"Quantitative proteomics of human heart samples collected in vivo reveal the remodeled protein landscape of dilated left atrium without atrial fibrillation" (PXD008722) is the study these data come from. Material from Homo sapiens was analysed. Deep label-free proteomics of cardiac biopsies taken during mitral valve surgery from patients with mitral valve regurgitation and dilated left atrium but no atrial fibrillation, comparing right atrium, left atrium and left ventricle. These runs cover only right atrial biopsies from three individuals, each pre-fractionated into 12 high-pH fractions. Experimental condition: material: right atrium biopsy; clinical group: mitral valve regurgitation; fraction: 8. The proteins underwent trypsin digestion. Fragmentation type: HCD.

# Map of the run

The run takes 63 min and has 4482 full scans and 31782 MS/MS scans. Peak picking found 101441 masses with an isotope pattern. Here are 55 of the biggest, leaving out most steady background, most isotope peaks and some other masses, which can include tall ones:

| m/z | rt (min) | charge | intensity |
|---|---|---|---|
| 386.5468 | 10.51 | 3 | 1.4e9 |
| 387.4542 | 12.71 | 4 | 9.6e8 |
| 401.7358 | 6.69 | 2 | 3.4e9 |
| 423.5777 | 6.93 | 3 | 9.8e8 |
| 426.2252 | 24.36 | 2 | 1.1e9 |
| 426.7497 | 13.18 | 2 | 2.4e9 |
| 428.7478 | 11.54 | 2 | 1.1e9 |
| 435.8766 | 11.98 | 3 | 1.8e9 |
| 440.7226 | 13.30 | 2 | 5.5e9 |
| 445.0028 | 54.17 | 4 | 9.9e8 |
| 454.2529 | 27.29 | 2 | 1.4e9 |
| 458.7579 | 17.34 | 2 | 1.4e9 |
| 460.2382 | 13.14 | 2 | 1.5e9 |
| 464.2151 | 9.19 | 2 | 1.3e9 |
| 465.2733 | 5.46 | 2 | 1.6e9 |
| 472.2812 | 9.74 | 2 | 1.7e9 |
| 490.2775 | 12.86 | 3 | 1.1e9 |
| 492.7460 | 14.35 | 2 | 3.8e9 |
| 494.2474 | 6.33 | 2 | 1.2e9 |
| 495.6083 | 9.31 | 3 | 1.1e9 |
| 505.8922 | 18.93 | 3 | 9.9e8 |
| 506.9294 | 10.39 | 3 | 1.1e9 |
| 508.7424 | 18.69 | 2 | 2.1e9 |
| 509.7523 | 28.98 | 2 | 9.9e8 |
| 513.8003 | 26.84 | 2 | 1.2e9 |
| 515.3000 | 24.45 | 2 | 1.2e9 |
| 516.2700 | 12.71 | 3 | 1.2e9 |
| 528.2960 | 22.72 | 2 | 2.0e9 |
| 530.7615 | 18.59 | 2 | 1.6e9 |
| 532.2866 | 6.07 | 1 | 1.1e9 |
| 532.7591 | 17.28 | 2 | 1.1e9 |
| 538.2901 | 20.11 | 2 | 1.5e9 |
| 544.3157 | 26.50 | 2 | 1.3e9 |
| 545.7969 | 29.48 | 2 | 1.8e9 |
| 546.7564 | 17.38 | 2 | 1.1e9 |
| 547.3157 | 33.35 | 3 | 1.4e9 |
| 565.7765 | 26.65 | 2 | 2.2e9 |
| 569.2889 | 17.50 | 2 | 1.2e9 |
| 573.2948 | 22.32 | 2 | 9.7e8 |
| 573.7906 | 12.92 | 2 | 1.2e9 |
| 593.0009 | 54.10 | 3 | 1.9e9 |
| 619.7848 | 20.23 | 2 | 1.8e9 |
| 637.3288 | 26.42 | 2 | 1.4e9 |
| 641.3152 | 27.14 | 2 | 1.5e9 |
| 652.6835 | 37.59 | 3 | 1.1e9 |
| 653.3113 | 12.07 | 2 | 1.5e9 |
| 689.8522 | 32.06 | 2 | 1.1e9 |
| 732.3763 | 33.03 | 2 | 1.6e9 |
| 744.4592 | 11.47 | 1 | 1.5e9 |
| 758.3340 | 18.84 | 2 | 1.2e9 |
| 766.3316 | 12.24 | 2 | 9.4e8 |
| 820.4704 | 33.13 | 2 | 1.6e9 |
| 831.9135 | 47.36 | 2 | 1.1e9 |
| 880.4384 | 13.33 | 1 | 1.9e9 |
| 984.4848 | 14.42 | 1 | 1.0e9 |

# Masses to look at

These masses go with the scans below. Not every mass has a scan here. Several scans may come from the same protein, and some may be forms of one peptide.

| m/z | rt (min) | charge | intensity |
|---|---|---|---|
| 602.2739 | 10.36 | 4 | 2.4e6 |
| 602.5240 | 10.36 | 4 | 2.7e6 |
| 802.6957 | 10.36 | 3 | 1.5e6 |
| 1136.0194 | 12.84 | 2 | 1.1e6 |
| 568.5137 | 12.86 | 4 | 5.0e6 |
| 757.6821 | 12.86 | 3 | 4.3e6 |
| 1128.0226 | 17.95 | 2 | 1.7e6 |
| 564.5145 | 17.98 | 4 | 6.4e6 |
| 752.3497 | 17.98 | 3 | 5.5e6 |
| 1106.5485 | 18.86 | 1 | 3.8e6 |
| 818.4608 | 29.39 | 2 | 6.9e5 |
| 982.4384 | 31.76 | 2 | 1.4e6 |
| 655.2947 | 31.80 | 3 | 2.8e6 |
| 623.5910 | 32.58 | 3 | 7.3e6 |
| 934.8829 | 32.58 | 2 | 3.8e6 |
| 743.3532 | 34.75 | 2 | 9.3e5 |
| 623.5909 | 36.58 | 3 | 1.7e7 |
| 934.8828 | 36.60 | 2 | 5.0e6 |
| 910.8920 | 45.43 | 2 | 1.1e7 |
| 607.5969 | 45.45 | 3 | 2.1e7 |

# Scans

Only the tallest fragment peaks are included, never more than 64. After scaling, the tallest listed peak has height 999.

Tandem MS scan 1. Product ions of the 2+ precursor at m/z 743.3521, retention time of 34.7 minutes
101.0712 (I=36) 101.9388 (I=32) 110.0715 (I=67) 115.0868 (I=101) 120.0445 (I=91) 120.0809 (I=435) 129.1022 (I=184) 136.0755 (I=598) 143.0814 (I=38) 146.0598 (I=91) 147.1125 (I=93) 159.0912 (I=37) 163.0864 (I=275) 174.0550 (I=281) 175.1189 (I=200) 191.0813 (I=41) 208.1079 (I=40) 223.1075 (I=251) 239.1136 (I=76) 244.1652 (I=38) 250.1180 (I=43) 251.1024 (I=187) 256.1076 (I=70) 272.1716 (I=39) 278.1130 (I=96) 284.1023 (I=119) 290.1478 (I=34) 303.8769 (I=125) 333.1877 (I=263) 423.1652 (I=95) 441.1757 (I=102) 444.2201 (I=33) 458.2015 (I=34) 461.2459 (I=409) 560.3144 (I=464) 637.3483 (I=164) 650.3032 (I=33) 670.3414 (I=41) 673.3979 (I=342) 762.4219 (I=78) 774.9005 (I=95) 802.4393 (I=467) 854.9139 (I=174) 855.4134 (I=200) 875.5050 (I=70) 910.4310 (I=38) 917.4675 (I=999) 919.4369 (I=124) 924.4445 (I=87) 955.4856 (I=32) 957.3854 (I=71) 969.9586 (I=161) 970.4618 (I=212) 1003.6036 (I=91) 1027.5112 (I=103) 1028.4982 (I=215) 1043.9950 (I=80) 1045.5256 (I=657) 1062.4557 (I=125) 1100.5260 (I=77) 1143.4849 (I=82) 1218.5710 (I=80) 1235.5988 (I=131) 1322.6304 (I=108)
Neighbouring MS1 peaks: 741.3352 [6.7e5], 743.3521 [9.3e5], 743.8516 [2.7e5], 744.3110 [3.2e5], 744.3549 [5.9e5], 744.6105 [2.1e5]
Sequence: YSW(kyn)QDEIVQGTR
P(correct): 90%
Assignments: [(175.12, "y1"), (333.19, "y3"), (461.25, "y4"), (560.31, "y5"), (673.40, "y6"), (802.44, "y7"), (917.47, "y8"), (1045.53, "y9"), (1235.60, "y10"), (1322.63, "y11"), (251.10, "b2"), (441.18, "b3"), (444.22, "y4-17"), (1027.51, "y9-18"), (1028.50, "y9-17"), (1218.57, "y10-17"), (423.17, "b3-18"), (223.11, "a2"), (250.12, "internal-SW(kyn)-28"), (278.11, "internal-SW(kyn)"), (101.07, "Q immonium"), (136.08, "Y immonium"), (159.09, "W immonium")]

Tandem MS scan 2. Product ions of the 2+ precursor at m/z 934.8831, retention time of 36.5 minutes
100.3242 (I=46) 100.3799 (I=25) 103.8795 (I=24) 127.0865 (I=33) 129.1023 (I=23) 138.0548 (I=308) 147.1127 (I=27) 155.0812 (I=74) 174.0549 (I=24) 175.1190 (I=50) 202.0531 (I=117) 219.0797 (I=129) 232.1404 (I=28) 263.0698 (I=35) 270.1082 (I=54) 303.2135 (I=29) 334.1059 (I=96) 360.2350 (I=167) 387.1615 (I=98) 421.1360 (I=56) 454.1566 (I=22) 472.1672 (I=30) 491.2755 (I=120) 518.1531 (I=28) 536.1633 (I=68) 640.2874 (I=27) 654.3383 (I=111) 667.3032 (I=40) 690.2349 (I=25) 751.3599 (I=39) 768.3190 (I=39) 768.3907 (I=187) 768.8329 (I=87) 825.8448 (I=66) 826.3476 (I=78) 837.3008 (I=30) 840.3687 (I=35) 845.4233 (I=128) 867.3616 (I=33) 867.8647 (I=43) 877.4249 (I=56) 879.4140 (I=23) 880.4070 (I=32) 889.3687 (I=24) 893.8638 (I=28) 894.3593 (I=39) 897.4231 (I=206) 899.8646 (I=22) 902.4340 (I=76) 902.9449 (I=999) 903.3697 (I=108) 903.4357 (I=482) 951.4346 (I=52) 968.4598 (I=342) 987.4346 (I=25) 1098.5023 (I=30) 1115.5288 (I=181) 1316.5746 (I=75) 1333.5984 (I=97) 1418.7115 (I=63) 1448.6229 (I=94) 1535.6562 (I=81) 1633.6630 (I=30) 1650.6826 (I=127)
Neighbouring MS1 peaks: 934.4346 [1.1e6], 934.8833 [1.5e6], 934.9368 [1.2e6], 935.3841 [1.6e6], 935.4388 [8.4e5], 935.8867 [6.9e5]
Sequence: AM(ox)DSDW(diox)FAENYMGRK
P(correct): 90%
Assignments: [(147.11, "y1"), (303.21, "y2"), (360.24, "y3"), (491.28, "y4"), (654.34, "y5"), (897.42, "y7"), (968.46, "y8"), (1115.53, "y9"), (1333.60, "y10"), (667.30, "y10^2+"), (1448.62, "y11"), (1535.66, "y12"), (1650.68, "y13"), (825.84, "y13^2+"), (219.08, "b2"), (334.11, "b3"), (421.14, "b4"), (536.16, "b5"), (129.10, "y1-18"), (751.36, "y6-17"), (879.41, "y7-18"), (951.43, "y8-17"), (1098.50, "y9-17"), (1316.57, "y10-17"), (1633.66, "y13-17"), (155.08, "b2-64"), (270.11, "b3-64"), (472.17, "b5-64"), (518.15, "b5-18"), (690.23, "b6-64"), (837.30, "b7-64"), (263.07, "internal-M(ox)D"), (826.35, "y13^2+ isotope")]

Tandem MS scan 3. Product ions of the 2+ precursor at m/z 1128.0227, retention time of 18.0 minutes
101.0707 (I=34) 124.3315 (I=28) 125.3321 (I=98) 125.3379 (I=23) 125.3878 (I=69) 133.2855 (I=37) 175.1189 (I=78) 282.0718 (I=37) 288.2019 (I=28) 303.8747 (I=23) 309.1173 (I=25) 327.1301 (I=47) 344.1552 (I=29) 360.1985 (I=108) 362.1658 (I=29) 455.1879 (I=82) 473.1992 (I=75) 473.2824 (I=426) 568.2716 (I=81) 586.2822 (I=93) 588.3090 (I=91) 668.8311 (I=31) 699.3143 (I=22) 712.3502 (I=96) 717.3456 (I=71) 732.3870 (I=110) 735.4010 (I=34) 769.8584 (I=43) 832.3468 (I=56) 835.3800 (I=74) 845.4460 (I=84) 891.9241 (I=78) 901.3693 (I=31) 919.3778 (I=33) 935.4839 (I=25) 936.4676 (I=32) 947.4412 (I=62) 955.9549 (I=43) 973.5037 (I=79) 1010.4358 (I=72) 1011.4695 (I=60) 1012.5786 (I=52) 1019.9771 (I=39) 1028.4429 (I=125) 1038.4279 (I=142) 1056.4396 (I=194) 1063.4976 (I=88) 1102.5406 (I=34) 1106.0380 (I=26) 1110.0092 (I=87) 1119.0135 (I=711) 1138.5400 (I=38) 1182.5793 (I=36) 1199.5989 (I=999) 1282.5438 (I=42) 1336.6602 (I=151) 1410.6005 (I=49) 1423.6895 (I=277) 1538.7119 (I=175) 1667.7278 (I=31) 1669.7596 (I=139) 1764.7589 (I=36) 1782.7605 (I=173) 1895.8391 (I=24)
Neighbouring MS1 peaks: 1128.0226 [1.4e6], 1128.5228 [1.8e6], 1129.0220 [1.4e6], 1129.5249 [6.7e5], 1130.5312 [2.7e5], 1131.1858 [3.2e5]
Sequence: ESQQLMDSHPEQKEDIGQR
P(correct): 99%
Assignments: [(175.12, "y1"), (360.20, "y3"), (473.28, "y4"), (588.31, "y5"), (717.35, "y6"), (845.45, "y7"), (973.50, "y8"), (1102.54, "y9"), (1199.60, "y10"), (1336.66, "y11"), (668.83, "y11^2+"), (1423.69, "y12"), (712.35, "y12^2+"), (1669.76, "y14"), (835.38, "y14^2+"), (891.92, "y15^2+"), (955.95, "y16^2+"), (1019.98, "y17^2+"), (1063.50, "y18^2+"), (473.20, "b4"), (586.28, "b5"), (832.35, "b7"), (919.38, "b8"), (1056.44, "b9"), (1282.54, "b11"), (1410.60, "b12"), (1667.73, "b14"), (1782.76, "b15"), (1895.84, "b16"), (1182.58, "y10-17"), (947.44, "y16-17^2+"), (1011.47, "y17-17^2+"), (327.13, "b3-18"), (455.19, "b4-18"), (568.27, "b5-18"), (699.31, "b6-18"), (901.37, "b8-18"), (1038.43, "b9-18"), (1764.76, "b15-18"), (1028.44, "a9"), (1119.01, "precursor-18^2+"), (344.16, "internal-SQQ"), (101.07, "Q immonium")]

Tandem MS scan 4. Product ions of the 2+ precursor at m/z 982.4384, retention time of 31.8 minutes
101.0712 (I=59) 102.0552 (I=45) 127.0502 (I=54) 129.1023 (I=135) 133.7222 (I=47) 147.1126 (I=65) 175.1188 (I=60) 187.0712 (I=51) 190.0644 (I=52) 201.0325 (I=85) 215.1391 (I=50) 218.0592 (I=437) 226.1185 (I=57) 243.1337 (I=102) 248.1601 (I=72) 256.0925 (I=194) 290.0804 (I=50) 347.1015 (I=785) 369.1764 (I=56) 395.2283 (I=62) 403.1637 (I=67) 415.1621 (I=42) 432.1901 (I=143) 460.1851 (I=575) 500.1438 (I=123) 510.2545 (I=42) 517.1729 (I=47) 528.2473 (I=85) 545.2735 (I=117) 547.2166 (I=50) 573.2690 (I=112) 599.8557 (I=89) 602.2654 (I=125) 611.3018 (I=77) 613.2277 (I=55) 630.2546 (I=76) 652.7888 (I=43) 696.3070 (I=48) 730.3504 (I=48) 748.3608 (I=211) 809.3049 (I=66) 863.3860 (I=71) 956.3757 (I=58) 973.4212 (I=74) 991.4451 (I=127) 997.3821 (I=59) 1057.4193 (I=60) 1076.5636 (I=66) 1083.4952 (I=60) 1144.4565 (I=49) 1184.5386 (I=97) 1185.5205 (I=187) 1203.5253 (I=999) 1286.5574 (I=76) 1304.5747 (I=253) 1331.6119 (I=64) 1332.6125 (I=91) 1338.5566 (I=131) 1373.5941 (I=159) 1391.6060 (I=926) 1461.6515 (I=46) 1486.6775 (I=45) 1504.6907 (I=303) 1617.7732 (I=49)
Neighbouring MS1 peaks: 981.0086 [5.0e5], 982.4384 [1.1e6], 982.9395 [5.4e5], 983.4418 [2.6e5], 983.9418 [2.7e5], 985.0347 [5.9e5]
Sequence: GC(cam)ELISTPDQDHTDFTK
P(correct): 99%
Assignments: [(147.11, "y1"), (248.16, "y2"), (395.23, "y3"), (510.25, "y4"), (611.30, "y5"), (748.36, "y6"), (863.39, "y7"), (991.45, "y8"), (1203.53, "y10"), (602.27, "y10^2+"), (1304.57, "y11"), (652.79, "y11^2+"), (1391.61, "y12"), (696.31, "y12^2+"), (1504.69, "y13"), (1617.77, "y14"), (218.06, "b2"), (347.10, "b3"), (460.19, "b4"), (573.27, "b5"), (973.42, "b9"), (129.10, "y1-18"), (730.35, "y6-18"), (1185.52, "y10-18"), (1286.56, "y11-18"), (1373.59, "y12-18"), (1486.68, "y13-18"), (190.06, "a2"), (432.19, "a4"), (545.27, "a5"), (215.14, "internal-EL-28"), (243.13, "internal-EL"), (290.08, "internal-C(cam)E"), (403.16, "internal-C(cam)EL"), (101.07, "Q immonium"), (102.06, "E immonium")]

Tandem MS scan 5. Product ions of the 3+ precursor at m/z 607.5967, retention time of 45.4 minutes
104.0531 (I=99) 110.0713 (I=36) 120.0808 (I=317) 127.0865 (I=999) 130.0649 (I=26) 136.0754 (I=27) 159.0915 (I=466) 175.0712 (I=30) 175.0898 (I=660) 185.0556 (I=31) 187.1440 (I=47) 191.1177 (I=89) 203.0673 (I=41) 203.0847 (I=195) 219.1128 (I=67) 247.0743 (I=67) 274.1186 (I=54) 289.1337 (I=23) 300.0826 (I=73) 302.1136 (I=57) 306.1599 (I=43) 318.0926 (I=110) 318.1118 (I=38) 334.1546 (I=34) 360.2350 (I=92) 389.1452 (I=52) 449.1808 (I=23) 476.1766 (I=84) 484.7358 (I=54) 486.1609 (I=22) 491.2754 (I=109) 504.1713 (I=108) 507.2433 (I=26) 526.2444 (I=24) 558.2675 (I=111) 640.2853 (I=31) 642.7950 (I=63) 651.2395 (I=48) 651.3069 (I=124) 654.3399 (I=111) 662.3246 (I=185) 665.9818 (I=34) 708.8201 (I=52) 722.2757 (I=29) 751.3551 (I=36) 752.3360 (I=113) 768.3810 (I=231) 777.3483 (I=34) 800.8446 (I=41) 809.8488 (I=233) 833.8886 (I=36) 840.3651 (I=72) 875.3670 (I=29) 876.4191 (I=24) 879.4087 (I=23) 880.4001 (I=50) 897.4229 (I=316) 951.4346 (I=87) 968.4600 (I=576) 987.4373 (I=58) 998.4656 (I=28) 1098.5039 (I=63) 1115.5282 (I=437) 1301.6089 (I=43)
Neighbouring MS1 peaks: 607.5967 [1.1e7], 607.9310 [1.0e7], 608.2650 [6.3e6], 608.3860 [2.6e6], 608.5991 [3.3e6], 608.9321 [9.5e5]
Compared with scan 2, this peptide measures about 47.98 Da lighter. The peaks in common include that scan's y3, y4, y5, y7, y8 and y9.
Sequence: AMDSDWFAENYMGRK
P(correct): 99%
Assignments: [(360.24, "y3"), (491.28, "y4"), (654.34, "y5"), (768.38, "y6"), (897.42, "y7"), (968.46, "y8"), (484.74, "y8^2+"), (1115.53, "y9"), (558.27, "y9^2+"), (1301.61, "y10"), (651.31, "y10^2+"), (708.82, "y11^2+"), (752.34, "y12^2+"), (809.85, "y13^2+"), (875.37, "y14^2+"), (203.08, "b2"), (318.11, "b3"), (751.36, "y6-17"), (879.41, "y7-18"), (880.40, "y7-17"), (951.43, "y8-17"), (1098.50, "y9-17"), (642.80, "y10-17^2+"), (800.84, "y13-18^2+"), (175.09, "a2"), (175.07, "internal-DS-28"), (185.06, "internal-DS-18"), (191.12, "internal-FA-28"), (203.07, "internal-DS"), (219.11, "internal-FA"), (247.07, "internal-MD"), (274.12, "internal-DW-28"), (300.08, "internal-DSD-18"), (302.11, "internal-DW"), (306.16, "internal-WF-28"), (318.09, "internal-DSD"), (334.15, "internal-WF"), (389.15, "internal-SDW"), (449.18, "internal-DWF"), (504.17, "internal-DSDW"), (104.05, "M immonium"), (120.08, "F immonium"), (136.08, "Y immonium"), (159.09, "W immonium")]

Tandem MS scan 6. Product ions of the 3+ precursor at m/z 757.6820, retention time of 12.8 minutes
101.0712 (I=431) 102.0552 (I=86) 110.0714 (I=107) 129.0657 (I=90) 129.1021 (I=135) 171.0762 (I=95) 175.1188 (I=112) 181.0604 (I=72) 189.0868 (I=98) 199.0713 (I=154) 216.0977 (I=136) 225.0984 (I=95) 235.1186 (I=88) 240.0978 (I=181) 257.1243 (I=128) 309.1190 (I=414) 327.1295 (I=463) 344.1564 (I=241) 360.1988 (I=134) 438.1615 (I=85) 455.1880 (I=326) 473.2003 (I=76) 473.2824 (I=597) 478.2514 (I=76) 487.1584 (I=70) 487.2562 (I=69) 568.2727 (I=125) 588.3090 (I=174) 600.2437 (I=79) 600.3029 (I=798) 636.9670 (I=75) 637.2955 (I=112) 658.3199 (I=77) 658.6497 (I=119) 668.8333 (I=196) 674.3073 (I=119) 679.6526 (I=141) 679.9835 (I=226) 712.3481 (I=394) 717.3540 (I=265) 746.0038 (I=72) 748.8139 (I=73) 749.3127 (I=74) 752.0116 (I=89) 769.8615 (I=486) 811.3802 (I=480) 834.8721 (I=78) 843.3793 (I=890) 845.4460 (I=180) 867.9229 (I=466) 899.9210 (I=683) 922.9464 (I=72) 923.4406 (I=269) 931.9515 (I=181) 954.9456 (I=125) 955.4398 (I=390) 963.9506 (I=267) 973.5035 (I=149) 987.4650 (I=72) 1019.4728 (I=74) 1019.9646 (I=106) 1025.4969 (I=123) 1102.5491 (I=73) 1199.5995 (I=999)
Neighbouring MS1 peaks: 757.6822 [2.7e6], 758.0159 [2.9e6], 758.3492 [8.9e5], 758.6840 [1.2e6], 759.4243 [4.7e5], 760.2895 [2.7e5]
Relative to scan 3, this peptide measures about 15.99 Da heavier. Shared peaks include scan 3's y5, y6, y7, y8, y9, y10, y11^2+ and y12^2+. Shifted by that mass, divided by the ion's charge: that scan's y14^2+ to 843.38, y15^2+ to 899.92, y16^2+ to 963.95.
Sequence: ESQQLM(ox)DSHPEQKEDIGQR
P(correct): 99%
Assignments: [(175.12, "y1"), (360.20, "y3"), (473.28, "y4"), (588.31, "y5"), (717.35, "y6"), (845.45, "y7"), (973.50, "y8"), (487.26, "y8^2+"), (1102.55, "y9"), (1199.60, "y10"), (600.30, "y10^2+"), (668.83, "y11^2+"), (712.35, "y12^2+"), (769.86, "y13^2+"), (843.38, "y14^2+"), (899.92, "y15^2+"), (963.95, "y16^2+"), (473.20, "b4"), (478.25, "y8-18^2+"), (811.38, "y14-64^2+"), (834.87, "y14-17^2+"), (867.92, "y15-64^2+"), (931.95, "y16-64^2+"), (954.95, "y16-18^2+"), (955.44, "y16-17^2+"), (1019.47, "y17-17^2+"), (199.07, "b2-18"), (327.13, "b3-18"), (455.19, "b4-18"), (568.27, "b5-18"), (102.06, "a1"), (189.09, "a2"), (752.01, "precursor-17^3+"), (216.10, "internal-SQ"), (225.10, "internal-SH"), (235.12, "internal-HP"), (257.12, "internal-QQ"), (344.16, "internal-SQQ"), (487.16, "internal-M(ox)DSH"), (101.07, "Q immonium"), (110.07, "H immonium")]

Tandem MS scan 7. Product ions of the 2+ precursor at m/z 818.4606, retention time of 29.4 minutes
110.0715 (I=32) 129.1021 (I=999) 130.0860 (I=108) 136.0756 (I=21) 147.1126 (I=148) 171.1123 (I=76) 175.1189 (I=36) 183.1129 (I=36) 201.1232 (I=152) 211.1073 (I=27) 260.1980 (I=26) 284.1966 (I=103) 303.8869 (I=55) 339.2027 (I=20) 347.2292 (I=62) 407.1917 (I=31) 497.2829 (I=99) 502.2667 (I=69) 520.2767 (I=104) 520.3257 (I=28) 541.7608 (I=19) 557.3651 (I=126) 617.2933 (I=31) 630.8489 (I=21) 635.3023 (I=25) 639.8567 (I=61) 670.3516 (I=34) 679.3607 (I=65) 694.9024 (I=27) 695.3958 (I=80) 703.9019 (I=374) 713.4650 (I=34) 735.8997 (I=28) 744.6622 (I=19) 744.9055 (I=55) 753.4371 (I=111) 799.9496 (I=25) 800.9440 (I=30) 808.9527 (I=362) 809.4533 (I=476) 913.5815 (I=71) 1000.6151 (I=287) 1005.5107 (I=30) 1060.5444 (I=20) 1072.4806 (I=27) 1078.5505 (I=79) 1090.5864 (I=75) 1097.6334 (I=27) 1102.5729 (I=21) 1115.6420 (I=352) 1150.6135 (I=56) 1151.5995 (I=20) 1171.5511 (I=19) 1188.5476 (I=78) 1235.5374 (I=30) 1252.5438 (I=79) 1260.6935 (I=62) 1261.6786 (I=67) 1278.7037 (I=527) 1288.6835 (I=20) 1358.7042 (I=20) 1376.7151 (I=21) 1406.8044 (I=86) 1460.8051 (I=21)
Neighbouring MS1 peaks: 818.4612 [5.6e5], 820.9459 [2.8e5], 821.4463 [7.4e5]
Sequence: EVKYDSSLRPLSIK as its M+1 isotope
P(correct): 99%
Assignments: [(147.11, "y1"), (260.20, "y2"), (347.23, "y3"), (557.37, "y5"), (713.47, "y6"), (913.58, "y8"), (1000.62, "y9"), (1115.64, "y10"), (1278.70, "y11"), (639.86, "y11^2+"), (1406.80, "y12"), (703.90, "y12^2+"), (753.44, "y13^2+"), (520.28, "b4"), (635.30, "b5"), (1078.55, "b9"), (1288.68, "b11"), (744.91, "b13^2+"), (129.10, "y1-18"), (130.09, "y1-17"), (1097.63, "y10-18"), (1260.69, "y11-18"), (1261.68, "y11-17"), (630.85, "y11-18^2+"), (694.90, "y12-18^2+"), (695.40, "y12-17^2+"), (211.11, "b2-18"), (339.20, "b3-18"), (502.27, "b4-18"), (617.29, "b5-18"), (1060.54, "b9-18"), (1358.70, "b12-17"), (679.36, "b12-18^2+"), (735.90, "b13-18^2+"), (201.12, "a2"), (808.95, "precursor-18^2+"), (407.19, "internal-KYD"), (136.08, "Y immonium"), (809.45, "precursor-18^2+ isotope")]

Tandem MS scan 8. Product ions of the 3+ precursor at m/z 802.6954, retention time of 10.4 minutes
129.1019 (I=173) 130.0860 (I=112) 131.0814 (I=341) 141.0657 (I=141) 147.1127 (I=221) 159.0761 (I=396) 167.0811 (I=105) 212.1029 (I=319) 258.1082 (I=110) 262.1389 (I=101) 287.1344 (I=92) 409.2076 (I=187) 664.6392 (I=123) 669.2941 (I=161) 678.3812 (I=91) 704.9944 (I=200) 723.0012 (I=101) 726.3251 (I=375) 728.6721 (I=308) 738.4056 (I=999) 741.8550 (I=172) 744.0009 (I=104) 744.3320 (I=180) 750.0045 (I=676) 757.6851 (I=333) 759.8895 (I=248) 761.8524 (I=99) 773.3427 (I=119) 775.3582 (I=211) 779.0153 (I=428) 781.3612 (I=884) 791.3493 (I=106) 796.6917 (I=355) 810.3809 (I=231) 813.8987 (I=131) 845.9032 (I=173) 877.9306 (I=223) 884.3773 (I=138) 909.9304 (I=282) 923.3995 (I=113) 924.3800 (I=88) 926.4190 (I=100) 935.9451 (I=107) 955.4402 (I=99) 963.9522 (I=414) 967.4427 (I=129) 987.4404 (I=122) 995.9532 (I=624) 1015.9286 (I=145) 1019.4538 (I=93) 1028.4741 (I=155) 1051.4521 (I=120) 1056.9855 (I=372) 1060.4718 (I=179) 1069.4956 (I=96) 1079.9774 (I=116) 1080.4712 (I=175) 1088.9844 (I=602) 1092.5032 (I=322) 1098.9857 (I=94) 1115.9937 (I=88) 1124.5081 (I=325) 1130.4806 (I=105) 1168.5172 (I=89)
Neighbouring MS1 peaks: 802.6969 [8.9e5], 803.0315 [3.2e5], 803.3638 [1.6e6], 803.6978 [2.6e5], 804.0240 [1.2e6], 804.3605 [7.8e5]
Sequence: ASAGEGDQAHREQGKEQAM(ox)FDK
P(correct): 99%
Assignments: [(147.11, "y1"), (262.14, "y2"), (409.21, "y3"), (884.38, "y7"), (1069.50, "y9"), (741.86, "y12^2+"), (810.38, "y13^2+"), (845.90, "y14^2+"), (909.93, "y15^2+"), (967.44, "y16^2+"), (995.95, "y17^2+"), (1060.47, "y18^2+"), (1088.98, "y19^2+"), (726.33, "y19^3+"), (1124.51, "y20^2+"), (750.00, "y20^3+"), (779.02, "y21^3+"), (159.08, "b2"), (287.13, "b4"), (924.38, "b10"), (1080.47, "b11"), (669.29, "b13^2+"), (761.85, "b15^2+"), (1130.48, "b21^2+"), (129.10, "y1-18"), (130.09, "y1-17"), (813.90, "y14-64^2+"), (877.93, "y15-64^2+"), (963.95, "y17-64^2+"), (987.44, "y17-17^2+"), (1028.47, "y18-64^2+"), (1056.99, "y19-64^2+"), (1079.98, "y19-18^2+"), (1092.50, "y20-64^2+"), (1115.99, "y20-17^2+"), (141.07, "b2-18"), (212.10, "b3-18"), (131.08, "a2"), (781.36, "precursor-64^3+"), (796.69, "precursor-18^3+"), (258.11, "internal-EQ")]

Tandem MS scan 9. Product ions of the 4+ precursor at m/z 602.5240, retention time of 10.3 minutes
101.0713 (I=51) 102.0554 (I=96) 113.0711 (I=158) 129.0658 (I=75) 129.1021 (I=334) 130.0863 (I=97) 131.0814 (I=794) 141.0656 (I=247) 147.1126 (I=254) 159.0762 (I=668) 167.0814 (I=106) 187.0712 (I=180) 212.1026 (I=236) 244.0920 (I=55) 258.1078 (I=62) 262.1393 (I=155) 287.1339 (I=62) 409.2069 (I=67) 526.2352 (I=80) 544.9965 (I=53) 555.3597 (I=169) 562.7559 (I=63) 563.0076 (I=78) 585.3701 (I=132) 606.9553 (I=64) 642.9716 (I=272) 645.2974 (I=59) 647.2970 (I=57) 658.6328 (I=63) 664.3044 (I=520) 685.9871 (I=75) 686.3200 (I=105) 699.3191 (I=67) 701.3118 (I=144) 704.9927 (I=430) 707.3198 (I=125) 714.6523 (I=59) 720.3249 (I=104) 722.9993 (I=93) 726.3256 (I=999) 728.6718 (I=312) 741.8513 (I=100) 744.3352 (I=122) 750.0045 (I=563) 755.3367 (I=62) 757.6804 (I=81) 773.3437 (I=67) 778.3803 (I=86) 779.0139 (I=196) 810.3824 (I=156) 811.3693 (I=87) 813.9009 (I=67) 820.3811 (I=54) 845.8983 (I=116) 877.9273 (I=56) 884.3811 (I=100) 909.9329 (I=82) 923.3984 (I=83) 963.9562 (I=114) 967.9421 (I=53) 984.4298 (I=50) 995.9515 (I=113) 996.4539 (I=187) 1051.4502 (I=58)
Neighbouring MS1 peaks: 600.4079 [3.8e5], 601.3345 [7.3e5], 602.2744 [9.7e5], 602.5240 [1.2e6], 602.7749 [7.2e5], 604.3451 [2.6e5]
Sequence: ASAGEGDQAHREQGKEQAM(ox)FDK as its M+1 isotope
P(correct): 99%
Assignments: [(147.11, "y1"), (262.14, "y2"), (409.21, "y3"), (755.34, "y6"), (884.38, "y7"), (741.85, "y12^2+"), (810.38, "y13^2+"), (845.90, "y14^2+"), (909.93, "y15^2+"), (606.96, "y15^3+"), (645.30, "y16^3+"), (995.95, "y17^2+"), (664.30, "y17^3+"), (707.32, "y18^3+"), (726.33, "y19^3+"), (545.00, "y19^4+"), (750.00, "y20^3+"), (562.76, "y20^4+"), (779.01, "y21^3+"), (159.08, "b2"), (287.13, "b4"), (129.10, "y1-18"), (130.09, "y1-17"), (820.38, "y7-64"), (778.38, "y13-64^2+"), (813.90, "y14-64^2+"), (877.93, "y15-64^2+"), (963.96, "y17-64^2+"), (141.07, "b2-18"), (212.10, "b3-18"), (131.08, "a2"), (129.07, "internal-AG"), (187.07, "internal-GE"), (244.09, "internal-DQ"), (258.11, "internal-EQ"), (101.07, "Q immonium"), (102.06, "E immonium"), (563.01, "y20^4+ isotope"), (996.45, "y17^2+ isotope")]

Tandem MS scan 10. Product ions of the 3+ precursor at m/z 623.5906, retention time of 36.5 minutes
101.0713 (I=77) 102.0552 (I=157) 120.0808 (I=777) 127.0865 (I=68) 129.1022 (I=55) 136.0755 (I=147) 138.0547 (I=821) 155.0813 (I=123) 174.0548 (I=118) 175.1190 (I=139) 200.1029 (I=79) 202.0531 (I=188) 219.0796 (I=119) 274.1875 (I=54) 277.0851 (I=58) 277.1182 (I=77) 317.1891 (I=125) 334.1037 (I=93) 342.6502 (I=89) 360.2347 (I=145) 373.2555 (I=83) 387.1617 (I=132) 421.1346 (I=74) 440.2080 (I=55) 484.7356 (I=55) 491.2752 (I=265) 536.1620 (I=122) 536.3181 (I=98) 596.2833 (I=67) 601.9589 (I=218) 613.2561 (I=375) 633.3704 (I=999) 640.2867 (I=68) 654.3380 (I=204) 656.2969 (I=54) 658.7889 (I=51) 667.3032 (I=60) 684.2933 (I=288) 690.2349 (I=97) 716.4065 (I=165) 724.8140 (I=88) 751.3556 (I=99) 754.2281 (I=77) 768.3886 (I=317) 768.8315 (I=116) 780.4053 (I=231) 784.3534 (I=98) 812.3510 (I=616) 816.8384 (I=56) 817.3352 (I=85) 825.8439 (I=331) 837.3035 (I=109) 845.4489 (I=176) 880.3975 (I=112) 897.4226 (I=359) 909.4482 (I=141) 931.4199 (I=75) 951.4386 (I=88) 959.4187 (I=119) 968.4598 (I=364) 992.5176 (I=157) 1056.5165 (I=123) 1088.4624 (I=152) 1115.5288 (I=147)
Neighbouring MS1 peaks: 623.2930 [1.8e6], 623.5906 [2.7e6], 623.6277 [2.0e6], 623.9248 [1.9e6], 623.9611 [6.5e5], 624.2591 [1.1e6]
The same neutral mass as scan 2, at another charge and at about the same time. The peaks in common include scan 2's y3, y4, y5, y7, y8, y9, y10^2+ and y13^2+.
Sequence: AM(ox)DSDW(diox)FAENYMGRK
P(correct): 90%
Assignments: [(360.23, "y3"), (491.28, "y4"), (654.34, "y5"), (768.39, "y6"), (897.42, "y7"), (968.46, "y8"), (484.74, "y8^2+"), (1115.53, "y9"), (667.30, "y10^2+"), (724.81, "y11^2+"), (825.84, "y13^2+"), (219.08, "b2"), (334.10, "b3"), (421.13, "b4"), (536.16, "b5"), (754.23, "b6"), (129.10, "y1-18"), (751.36, "y6-17"), (880.40, "y7-17"), (440.21, "y7-18^2+"), (951.44, "y8-17"), (658.79, "y10-17^2+"), (816.84, "y13-18^2+"), (817.34, "y13-17^2+"), (155.08, "b2-64"), (690.23, "b6-64"), (837.30, "b7-64"), (102.06, "E immonium"), (120.08, "F immonium"), (136.08, "Y immonium")]

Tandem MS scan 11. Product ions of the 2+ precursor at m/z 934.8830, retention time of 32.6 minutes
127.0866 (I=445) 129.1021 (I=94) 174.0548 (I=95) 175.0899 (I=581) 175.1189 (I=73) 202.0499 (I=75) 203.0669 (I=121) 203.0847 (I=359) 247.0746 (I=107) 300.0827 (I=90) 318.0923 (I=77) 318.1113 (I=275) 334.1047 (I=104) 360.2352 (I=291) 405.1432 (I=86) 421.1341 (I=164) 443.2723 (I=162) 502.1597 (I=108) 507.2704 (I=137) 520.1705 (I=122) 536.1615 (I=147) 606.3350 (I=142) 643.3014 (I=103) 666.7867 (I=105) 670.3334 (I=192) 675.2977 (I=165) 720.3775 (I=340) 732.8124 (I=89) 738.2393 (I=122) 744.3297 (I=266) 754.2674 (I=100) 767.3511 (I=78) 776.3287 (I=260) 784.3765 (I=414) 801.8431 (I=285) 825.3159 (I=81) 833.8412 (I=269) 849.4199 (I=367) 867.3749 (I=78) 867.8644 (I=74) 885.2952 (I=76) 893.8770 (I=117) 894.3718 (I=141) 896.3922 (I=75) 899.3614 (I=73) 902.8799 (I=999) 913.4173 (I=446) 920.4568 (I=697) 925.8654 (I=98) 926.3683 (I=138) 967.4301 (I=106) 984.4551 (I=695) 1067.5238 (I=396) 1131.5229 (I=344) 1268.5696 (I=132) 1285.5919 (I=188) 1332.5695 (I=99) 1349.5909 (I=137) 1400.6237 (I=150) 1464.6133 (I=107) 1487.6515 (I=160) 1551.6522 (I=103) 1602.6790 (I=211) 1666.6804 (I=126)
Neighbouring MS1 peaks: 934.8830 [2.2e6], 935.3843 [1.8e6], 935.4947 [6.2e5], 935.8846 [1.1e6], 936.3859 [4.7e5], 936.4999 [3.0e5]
Compared with scan 5, the neutral mass is about 47.98 Da heavier. The peaks in common include that scan's b2, b3 and y3. Moved by the same mass, divided by the ion's charge: that scan's y10 to 1349.59, y10^2+ to 675.30, y11^2+ to 732.81, y12^2+ to 776.33, y13^2+ to 833.84.
Sequence: AMDSDW(diox)FAENYM(ox)GRK
P(correct): 90%
Assignments: [(360.24, "y3"), (507.27, "y4"), (670.33, "y5"), (784.38, "y6"), (913.42, "y7"), (984.46, "y8"), (1131.52, "y9"), (1349.59, "y10"), (675.30, "y10^2+"), (1464.61, "y11"), (732.81, "y11^2+"), (1551.65, "y12"), (776.33, "y12^2+"), (1666.68, "y13"), (833.84, "y13^2+"), (899.36, "y14^2+"), (203.08, "b2"), (318.11, "b3"), (405.14, "b4"), (520.17, "b5"), (738.24, "b6"), (129.10, "y1-18"), (443.27, "y4-64"), (606.34, "y5-64"), (720.38, "y6-64"), (767.35, "y6-17"), (849.42, "y7-64"), (896.39, "y7-17"), (920.46, "y8-64"), (967.43, "y8-17"), (1067.52, "y9-64"), (1285.59, "y10-64"), (1332.57, "y10-17"), (643.30, "y10-64^2+"), (666.79, "y10-17^2+"), (1400.62, "y11-64"), (1487.65, "y12-64"), (744.33, "y12-64^2+"), (1602.68, "y13-64"), (801.84, "y13-64^2+"), (502.16, "b5-18"), (175.09, "a2"), (902.88, "precursor-64^2+"), (926.37, "precursor-17^2+"), (203.07, "internal-DS"), (247.07, "internal-MD"), (300.08, "internal-DSD-18"), (318.09, "internal-DSD"), (334.10, "internal-DW(diox)"), (421.13, "internal-SDW(diox)"), (536.16, "internal-DSDW(diox)")]

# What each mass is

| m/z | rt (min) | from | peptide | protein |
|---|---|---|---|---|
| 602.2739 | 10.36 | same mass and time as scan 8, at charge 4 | ASAGEGDQAHREQGKEQAM(ox)FDK | SYNM |
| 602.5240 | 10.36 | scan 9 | ASAGEGDQAHREQGKEQAM(ox)FDK as its M+1 isotope | SYNM |
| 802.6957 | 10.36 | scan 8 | ASAGEGDQAHREQGKEQAM(ox)FDK | SYNM |
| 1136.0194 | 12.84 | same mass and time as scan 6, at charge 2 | ESQQLM(ox)DSHPEQKEDIGQR | SPTB |
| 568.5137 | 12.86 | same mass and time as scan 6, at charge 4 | ESQQLM(ox)DSHPEQKEDIGQR | SPTB |
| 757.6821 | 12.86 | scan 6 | ESQQLM(ox)DSHPEQKEDIGQR | SPTB |
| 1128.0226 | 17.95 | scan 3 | ESQQLMDSHPEQKEDIGQR | SPTB |
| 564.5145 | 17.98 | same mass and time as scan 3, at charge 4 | ESQQLMDSHPEQKEDIGQR | SPTB |
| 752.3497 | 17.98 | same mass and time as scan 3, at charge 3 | ESQQLMDSHPEQKEDIGQR | SPTB |
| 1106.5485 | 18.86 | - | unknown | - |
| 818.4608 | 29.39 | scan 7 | EVKYDSSLRPLSIK as its M+1 isotope | CA13 |
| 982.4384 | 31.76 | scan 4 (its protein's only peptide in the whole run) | GC(cam)ELISTPDQDHTDFTK | TPK1 (rests on one peptide) |
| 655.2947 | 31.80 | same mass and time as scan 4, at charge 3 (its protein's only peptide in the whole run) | GC(cam)ELISTPDQDHTDFTK | TPK1 (rests on one peptide) |
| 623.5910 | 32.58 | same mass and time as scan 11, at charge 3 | AMDSDW(diox)FAENYM(ox)GRK | HADHB |
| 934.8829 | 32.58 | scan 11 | AMDSDW(diox)FAENYM(ox)GRK | HADHB |
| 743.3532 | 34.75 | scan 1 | YSW(kyn)QDEIVQGTR | SYNM |
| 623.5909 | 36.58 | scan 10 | AM(ox)DSDW(diox)FAENYMGRK | HADHB |
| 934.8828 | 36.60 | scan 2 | AM(ox)DSDW(diox)FAENYMGRK | HADHB |
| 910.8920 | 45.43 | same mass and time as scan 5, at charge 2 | AMDSDWFAENYMGRK | HADHB |
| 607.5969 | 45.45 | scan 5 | AMDSDWFAENYMGRK | HADHB |

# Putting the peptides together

- Scans 1, 8 and 9: 2 peptides of Synemin (SYNM, O15061). These scans cover residues 863-874 and 1507-1528 of its 1565 residues.